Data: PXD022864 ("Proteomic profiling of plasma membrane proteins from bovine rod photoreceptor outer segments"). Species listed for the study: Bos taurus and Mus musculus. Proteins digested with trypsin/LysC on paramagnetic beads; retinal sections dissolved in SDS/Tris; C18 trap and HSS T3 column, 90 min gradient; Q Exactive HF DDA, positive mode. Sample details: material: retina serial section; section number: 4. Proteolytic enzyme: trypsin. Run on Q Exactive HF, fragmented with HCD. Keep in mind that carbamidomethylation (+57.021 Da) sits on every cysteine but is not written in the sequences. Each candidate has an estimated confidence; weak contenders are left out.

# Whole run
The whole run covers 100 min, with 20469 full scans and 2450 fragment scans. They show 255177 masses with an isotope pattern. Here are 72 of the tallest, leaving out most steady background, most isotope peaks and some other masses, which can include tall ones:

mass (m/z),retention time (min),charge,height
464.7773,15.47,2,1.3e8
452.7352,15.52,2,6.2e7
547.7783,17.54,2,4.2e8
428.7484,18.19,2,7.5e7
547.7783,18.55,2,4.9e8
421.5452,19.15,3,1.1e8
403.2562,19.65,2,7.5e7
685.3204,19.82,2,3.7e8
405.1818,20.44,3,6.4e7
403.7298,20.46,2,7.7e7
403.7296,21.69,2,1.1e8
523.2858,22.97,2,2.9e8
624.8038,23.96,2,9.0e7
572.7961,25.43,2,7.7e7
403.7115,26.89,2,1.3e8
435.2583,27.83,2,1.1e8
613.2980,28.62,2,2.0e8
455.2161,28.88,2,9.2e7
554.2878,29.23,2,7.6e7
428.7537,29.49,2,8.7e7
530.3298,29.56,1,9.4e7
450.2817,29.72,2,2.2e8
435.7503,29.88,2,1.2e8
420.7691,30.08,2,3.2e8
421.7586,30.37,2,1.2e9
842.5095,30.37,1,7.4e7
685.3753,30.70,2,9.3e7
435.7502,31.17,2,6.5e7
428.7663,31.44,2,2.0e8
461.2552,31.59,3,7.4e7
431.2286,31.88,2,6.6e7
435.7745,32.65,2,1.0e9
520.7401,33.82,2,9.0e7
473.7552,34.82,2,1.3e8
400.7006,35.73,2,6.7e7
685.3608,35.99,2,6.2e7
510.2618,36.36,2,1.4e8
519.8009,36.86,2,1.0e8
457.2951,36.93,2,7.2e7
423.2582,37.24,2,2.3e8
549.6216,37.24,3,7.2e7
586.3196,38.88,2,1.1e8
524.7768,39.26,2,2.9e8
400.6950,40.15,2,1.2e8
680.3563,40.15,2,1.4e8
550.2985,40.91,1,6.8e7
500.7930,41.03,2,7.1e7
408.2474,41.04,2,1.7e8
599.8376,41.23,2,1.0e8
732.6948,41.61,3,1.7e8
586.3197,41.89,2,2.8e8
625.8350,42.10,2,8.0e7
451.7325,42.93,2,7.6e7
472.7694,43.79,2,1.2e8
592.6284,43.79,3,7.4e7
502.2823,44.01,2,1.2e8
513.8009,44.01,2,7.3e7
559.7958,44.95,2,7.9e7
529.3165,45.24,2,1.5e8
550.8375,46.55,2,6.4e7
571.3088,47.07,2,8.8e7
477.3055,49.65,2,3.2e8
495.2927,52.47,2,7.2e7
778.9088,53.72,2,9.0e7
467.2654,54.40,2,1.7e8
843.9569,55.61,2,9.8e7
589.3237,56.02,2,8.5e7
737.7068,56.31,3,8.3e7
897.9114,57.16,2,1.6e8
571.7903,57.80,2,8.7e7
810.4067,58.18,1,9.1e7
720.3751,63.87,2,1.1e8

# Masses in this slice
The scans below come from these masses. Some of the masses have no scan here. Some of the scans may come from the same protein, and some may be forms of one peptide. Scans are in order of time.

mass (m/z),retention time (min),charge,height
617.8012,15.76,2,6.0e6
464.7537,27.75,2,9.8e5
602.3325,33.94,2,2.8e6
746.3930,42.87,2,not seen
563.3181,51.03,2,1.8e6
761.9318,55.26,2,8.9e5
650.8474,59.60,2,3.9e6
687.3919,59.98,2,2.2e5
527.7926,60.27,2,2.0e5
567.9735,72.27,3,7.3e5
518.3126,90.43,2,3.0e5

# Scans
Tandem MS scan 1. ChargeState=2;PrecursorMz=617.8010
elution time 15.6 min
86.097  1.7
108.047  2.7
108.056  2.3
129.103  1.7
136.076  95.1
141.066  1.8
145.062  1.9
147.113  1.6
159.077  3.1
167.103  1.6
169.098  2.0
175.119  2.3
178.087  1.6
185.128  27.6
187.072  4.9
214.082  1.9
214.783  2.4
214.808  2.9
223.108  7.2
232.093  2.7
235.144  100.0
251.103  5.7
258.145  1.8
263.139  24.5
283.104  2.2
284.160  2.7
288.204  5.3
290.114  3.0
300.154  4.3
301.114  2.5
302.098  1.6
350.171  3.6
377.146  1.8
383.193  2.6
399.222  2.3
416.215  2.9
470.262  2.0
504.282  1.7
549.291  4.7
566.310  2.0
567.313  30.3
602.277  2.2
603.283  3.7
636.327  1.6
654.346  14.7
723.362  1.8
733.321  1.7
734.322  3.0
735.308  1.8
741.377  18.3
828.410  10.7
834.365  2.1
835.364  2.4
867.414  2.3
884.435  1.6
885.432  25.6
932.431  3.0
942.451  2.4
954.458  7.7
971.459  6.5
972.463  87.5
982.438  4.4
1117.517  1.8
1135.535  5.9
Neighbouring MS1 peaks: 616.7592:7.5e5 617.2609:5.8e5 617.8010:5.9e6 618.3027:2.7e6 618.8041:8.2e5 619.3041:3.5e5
Assignment: VYSGSSSPAVDR[Label:13C(6)15N(4)]
Probability correct: 0.99
Other contenders: none in contention
From: Retinal-specific phospholipid-transporting ATPase ABCA4 (Abca4, O35600)
Ions assigned:
136.076  imm(Y)
145.062  int(SG)
169.098  int(PA)
185.128  y1
214.082  int(SGS-H2O)
223.108  int(YS-CO)
232.093  int(SGS)
235.144  a2
251.103  int(YS)
263.139  b2
300.154  y2
350.171  b3
383.193  int(PAVD)
399.222  y3
470.262  y4
567.313  y5
654.346  y6
723.362  y7-H2O
741.377  y7
828.410  y8
867.414  y9-H2O
885.432  y9
954.458  y10-H2O
972.463  y10
1117.517  y11-H2O
1135.535  y11

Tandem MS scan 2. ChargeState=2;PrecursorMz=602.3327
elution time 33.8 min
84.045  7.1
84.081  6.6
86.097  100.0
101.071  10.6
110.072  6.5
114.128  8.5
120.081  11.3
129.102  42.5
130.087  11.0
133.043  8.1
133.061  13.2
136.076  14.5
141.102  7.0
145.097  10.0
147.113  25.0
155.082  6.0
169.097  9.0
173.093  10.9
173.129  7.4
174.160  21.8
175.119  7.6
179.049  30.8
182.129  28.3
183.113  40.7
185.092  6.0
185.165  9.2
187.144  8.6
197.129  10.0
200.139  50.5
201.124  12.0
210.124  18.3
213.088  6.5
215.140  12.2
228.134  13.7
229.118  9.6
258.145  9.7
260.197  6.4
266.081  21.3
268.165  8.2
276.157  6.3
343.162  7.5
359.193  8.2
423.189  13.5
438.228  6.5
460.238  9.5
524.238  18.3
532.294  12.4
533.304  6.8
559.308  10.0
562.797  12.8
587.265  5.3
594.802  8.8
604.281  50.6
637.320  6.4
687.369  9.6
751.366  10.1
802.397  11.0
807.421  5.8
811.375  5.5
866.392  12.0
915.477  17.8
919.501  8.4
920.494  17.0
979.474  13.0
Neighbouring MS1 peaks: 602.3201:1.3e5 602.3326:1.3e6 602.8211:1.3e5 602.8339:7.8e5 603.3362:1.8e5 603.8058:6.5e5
Assignment: VAGMLGLREEK with an M+1 precursor
Probability correct: 0.30
Other contenders: none in contention
From: Methyl-CpG-binding protein 2 (Mecp2, Q9Z2D6), if the peptide is right
Ions assigned:
84.045  imm(E-H2O)
84.081  imm(K-NH3)
86.097  imm(L/I)
129.102  y1-H2O
130.087  y1-NH3
147.113  y1
200.139  a3
210.124  b3-H2O
228.134  b3
258.145  y2-H2O
276.157  y2

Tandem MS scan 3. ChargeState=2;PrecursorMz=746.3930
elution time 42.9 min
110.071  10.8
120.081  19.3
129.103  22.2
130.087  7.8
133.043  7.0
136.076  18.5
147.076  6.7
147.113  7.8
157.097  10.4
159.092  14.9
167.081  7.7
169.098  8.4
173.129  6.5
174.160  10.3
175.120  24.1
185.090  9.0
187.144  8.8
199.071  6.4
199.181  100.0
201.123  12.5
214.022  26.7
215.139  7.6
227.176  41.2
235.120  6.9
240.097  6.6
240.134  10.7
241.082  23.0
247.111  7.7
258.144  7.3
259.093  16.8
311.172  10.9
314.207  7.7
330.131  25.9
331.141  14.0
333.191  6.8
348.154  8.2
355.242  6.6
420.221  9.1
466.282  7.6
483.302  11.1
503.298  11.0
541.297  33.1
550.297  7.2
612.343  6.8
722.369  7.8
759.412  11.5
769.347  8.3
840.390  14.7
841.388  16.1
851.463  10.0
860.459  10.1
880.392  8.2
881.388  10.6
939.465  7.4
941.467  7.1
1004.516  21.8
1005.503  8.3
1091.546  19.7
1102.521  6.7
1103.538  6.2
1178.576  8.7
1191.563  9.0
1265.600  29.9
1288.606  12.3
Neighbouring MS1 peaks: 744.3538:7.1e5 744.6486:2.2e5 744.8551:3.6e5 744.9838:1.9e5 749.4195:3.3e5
Assignment: LLSSSGSTFEQSIK[Label:13C(6)15N(2)]
Probability correct: 0.99
Other contenders: none in contention
From: Meckelin (Tmem67, Q8BR76)
Ions assigned:
120.081  imm(F)
199.181  a2
227.176  b2
314.207  b3
355.242  y3
483.302  y4
612.343  y5
759.412  y6
860.459  y7
1004.516  y9
1091.546  y10
1178.576  y11
1265.600  y12

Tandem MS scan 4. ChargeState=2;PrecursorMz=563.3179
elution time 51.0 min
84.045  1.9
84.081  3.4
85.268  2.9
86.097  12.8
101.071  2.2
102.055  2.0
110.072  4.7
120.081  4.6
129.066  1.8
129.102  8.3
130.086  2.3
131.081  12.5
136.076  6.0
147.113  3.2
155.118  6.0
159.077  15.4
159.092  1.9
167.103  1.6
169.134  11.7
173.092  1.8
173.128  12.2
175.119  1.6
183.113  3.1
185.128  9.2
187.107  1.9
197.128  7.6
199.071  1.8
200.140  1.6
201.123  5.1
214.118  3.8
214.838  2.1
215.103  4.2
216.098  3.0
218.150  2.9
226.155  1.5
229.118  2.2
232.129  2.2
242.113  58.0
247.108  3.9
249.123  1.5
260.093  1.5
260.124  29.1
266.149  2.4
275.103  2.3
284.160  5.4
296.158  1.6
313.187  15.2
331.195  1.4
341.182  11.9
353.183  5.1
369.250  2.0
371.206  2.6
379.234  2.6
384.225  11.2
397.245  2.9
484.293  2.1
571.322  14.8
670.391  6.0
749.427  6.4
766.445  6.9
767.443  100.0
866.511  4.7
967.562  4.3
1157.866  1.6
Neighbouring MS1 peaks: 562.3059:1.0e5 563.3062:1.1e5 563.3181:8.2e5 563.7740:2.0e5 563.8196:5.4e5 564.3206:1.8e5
Assignment: SATVPVSIWR[Label:13C(6)15N(4)]
Probability correct: 0.99
Other contenders: none in contention
From: Meckelin (Tmem67, Q8BR76)
Ions assigned:
86.097  imm(L/I)
131.081  a2
159.077  b2
159.092  imm(W)
169.134  int(VP-CO)
173.092  int(AT)
173.128  int(TV-CO)
183.113  int(TV-H2O)
185.128  y1
187.107  int(VS)
197.128  int(VP)
201.123  int(TV)
232.129  a3
242.113  b3-H2O
260.124  b3
266.149  int(PVS-H2O)
284.160  int(PVS)
341.182  b4-H2O
371.206  y2
384.225  y6++
397.245  int(TVPV)
484.293  y3
571.322  y4
670.391  y5
749.427  y6-H2O
767.443  y6
866.511  y7
967.562  y8

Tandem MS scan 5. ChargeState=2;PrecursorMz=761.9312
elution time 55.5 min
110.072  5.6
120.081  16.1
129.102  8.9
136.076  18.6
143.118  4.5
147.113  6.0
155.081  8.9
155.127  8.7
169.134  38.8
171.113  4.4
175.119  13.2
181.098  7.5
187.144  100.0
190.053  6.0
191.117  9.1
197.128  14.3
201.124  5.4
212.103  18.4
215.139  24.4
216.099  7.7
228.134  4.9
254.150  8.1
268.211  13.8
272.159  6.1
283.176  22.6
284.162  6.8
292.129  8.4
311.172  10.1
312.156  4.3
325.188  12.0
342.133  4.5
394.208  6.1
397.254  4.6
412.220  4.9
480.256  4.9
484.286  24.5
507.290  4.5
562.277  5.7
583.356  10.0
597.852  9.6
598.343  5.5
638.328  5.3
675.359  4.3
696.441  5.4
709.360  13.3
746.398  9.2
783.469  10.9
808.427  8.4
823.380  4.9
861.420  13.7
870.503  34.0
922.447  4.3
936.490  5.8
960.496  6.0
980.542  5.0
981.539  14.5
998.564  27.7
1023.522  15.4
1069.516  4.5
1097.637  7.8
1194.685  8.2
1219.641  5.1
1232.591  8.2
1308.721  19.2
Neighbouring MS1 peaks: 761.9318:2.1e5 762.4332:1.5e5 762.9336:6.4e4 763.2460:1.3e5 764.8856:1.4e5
Assignment: TLGGPVQSSLVSELK[Label:13C(6)15N(2)]
Probability correct: 0.99
Other contenders: none in contention
From: Cadherin-related family member 1 (Cdhr1, Q8VHP6)
Ions assigned:
143.118  int(LG-CO)
155.081  int(GP)
155.127  y1
171.113  int(LG)
187.144  a2
197.128  b2-H2O
201.124  int(SL)
212.103  int(GGP)
215.139  b2
216.099  int(QS)
228.134  int(VQ)
254.150  b3-H2O
268.211  y2
272.159  b3
311.172  b4-H2O
325.188  int(PVQ)
397.254  y3
412.220  int(PVQS)
484.286  y4
507.290  b6-H2O
583.356  y5
597.852  y11++
696.441  y6
783.469  y7
870.503  y8
980.542  y9-H2O
981.539  y9-NH3
998.564  y9
1097.637  y10
1194.685  y11
1308.721  y13

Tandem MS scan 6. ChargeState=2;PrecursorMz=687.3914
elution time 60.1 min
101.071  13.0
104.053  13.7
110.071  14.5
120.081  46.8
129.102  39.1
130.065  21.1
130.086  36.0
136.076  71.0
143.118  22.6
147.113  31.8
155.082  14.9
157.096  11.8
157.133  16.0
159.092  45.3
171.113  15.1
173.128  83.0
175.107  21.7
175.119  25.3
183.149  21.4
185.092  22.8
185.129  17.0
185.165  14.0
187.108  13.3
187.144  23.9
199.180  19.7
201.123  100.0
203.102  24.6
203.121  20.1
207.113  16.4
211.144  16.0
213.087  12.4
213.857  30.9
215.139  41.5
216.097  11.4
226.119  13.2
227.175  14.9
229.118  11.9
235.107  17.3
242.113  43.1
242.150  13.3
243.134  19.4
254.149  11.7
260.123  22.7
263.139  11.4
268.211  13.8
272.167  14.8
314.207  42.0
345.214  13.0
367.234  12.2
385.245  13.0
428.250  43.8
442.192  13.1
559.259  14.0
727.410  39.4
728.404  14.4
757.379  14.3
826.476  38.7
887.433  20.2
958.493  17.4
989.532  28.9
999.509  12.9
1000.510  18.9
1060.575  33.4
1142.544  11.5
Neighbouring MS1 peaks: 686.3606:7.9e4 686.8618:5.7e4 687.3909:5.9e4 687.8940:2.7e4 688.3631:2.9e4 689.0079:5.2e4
Assignment: SLIAYVGDSTVLK[Label:13C(6)15N(2)]
Probability correct: 0.99
Other contenders: none in contention
From: Embigin (Emb, P21995)
Ions assigned:
136.076  imm(Y)
173.128  a2
201.123  b2
268.211  y2
314.207  b3
367.234  b4-H2O
385.245  b4
727.410  y7
826.476  y8
989.532  y9
1060.575  y10

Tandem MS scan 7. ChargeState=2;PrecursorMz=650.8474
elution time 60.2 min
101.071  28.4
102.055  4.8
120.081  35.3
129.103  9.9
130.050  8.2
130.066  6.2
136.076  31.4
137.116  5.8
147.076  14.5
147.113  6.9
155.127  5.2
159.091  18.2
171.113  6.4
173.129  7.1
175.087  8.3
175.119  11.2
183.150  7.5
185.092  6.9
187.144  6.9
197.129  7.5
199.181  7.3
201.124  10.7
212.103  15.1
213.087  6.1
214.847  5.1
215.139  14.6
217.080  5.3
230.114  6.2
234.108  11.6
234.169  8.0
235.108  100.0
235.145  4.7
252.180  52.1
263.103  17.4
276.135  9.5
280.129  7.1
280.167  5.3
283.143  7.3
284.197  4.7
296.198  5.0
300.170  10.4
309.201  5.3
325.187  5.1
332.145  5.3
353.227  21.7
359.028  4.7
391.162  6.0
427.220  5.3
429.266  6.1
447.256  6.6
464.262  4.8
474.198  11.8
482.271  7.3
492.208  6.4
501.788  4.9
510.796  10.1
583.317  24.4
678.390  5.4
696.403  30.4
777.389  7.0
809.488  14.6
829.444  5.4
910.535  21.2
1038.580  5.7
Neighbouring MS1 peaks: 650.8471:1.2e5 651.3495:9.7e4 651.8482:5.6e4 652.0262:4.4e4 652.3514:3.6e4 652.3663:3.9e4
Assignment: DFQTLLTETPK[Label:13C(6)15N(2)]
Probability correct: 0.99
Other contenders: none in contention
From: Prominin-1 (Prom1, O54990)
Ions assigned:
101.071  imm(Q)
102.055  imm(E)
120.081  imm(F)
137.116  y1-H2O
155.127  y1
187.144  int(TL-CO)
197.129  int(TL-H2O)
212.103  int(QT-H2O)
215.139  int(TL)
230.114  int(QT)
234.169  y2-H2O
235.108  a2
252.180  y2
263.103  b2
276.135  int(FQ)
332.145  int(TET)
353.227  y3
391.162  b3
447.256  y8-NH3++
464.262  y4-H2O
474.198  b4-H2O
482.271  y4
492.208  b4
510.796  y9-H2O++
583.317  y5
678.390  y6-H2O
696.403  y6
809.488  y7
910.535  y8

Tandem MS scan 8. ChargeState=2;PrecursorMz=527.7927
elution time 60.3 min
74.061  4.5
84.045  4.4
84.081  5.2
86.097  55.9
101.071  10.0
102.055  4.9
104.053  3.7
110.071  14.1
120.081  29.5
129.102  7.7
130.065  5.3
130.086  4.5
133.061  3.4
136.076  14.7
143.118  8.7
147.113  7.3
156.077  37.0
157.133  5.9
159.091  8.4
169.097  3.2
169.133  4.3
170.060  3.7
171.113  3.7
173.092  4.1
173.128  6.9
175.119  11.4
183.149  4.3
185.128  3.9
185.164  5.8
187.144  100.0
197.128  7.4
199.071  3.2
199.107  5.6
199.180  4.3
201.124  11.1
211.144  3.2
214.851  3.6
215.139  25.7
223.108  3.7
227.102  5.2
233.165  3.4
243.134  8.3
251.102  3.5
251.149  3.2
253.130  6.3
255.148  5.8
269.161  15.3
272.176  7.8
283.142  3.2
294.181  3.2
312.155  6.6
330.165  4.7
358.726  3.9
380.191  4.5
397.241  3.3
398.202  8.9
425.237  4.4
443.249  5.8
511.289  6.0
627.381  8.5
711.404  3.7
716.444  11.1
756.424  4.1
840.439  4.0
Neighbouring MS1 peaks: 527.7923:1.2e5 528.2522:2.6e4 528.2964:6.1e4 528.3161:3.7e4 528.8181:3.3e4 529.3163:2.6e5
Assignment: TLESLIELH
Probability correct: 0.99
Other contenders: none in contention
From: Tubby-related protein 1 (Tulp1, Q9Z273)
Ions assigned:
74.061  a1
84.045  imm(E-H2O)
86.097  imm(L/I)
102.055  imm(E)
110.071  imm(H)
156.077  y1
173.128  int(SL-CO)
187.144  a2
197.128  b2-H2O
201.124  int(SL)
215.139  b2
243.134  int(LE)
251.149  y2-H2O
269.161  y2
312.155  int(LES-H2O)
330.165  int(LES)
380.191  y3-H2O
398.202  y3
443.249  int(LESL)
511.289  y4
711.404  y6
840.439  y7

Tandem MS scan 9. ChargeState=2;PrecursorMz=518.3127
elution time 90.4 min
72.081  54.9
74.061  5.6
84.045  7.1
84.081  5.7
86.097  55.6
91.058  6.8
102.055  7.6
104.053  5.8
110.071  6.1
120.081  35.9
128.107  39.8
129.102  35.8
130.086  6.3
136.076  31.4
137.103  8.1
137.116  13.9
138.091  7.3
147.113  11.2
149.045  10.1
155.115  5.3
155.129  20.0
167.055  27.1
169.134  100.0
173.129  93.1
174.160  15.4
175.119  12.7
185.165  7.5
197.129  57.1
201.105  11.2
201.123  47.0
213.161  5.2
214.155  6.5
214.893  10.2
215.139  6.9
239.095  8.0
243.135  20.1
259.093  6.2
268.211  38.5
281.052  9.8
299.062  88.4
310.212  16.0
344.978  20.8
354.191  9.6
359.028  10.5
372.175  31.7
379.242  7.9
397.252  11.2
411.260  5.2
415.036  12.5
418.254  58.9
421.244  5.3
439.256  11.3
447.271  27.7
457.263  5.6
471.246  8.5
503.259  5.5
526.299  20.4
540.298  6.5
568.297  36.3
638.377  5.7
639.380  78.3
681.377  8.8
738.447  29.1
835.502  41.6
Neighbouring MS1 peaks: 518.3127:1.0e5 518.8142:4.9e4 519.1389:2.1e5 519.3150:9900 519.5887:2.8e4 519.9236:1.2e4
Assignment: VTPVLEEIK[Label:13C(6)15N(2)]
Probability correct: 0.99
Other contenders: none in contention
From: Prominin-1 (Prom1, O54990)
Ions assigned:
72.081  imm(V)
74.061  imm(T)
84.045  imm(E-H2O)
86.097  imm(L/I)
102.055  imm(E)
137.116  y1-H2O
155.129  y1
173.129  a2
201.123  b2
268.211  y2
310.212  int(PVL)
372.175  int(LEE)
379.242  y3-H2O
397.252  b4
411.260  int(TPVL)
418.254  y7++
439.256  int(PVLE)
471.246  int(VLEE)
526.299  y4
568.297  int(PVLEE)
639.380  b6
738.447  y6
835.502  y7

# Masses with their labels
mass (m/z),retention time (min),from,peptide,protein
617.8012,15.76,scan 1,VYSGSSSPAVDR[Label:13C(6)15N(4)],Abca4
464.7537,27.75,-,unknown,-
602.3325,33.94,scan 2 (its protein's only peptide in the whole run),VAGMLGLREEK with an M+1 precursor (only a guess),"Mecp2, if the peptide is right (rests on one peptide)"
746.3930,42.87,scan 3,LLSSSGSTFEQSIK[Label:13C(6)15N(2)],Tmem67
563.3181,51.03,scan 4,SATVPVSIWR[Label:13C(6)15N(4)],Tmem67
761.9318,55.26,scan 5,TLGGPVQSSLVSELK[Label:13C(6)15N(2)],Cdhr1
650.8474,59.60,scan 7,DFQTLLTETPK[Label:13C(6)15N(2)],Prom1
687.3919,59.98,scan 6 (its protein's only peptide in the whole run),SLIAYVGDSTVLK[Label:13C(6)15N(2)],Emb (rests on one peptide)
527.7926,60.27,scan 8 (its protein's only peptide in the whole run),TLESLIELH,Tulp1 (rests on one peptide)
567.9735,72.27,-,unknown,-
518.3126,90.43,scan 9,VTPVLEEIK[Label:13C(6)15N(2)],Prom1

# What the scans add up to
- Scans 3 and 4: 2 peptides of Meckelin (Tmem67, Q8BR76). These scans cover residues 657-666 and 856-869 of its 992 residues.
- Scans 7 and 9: 2 peptides of Prominin-1 (Prom1, O54990). These scans cover residues 201-211 and 250-258 of its 867 residues.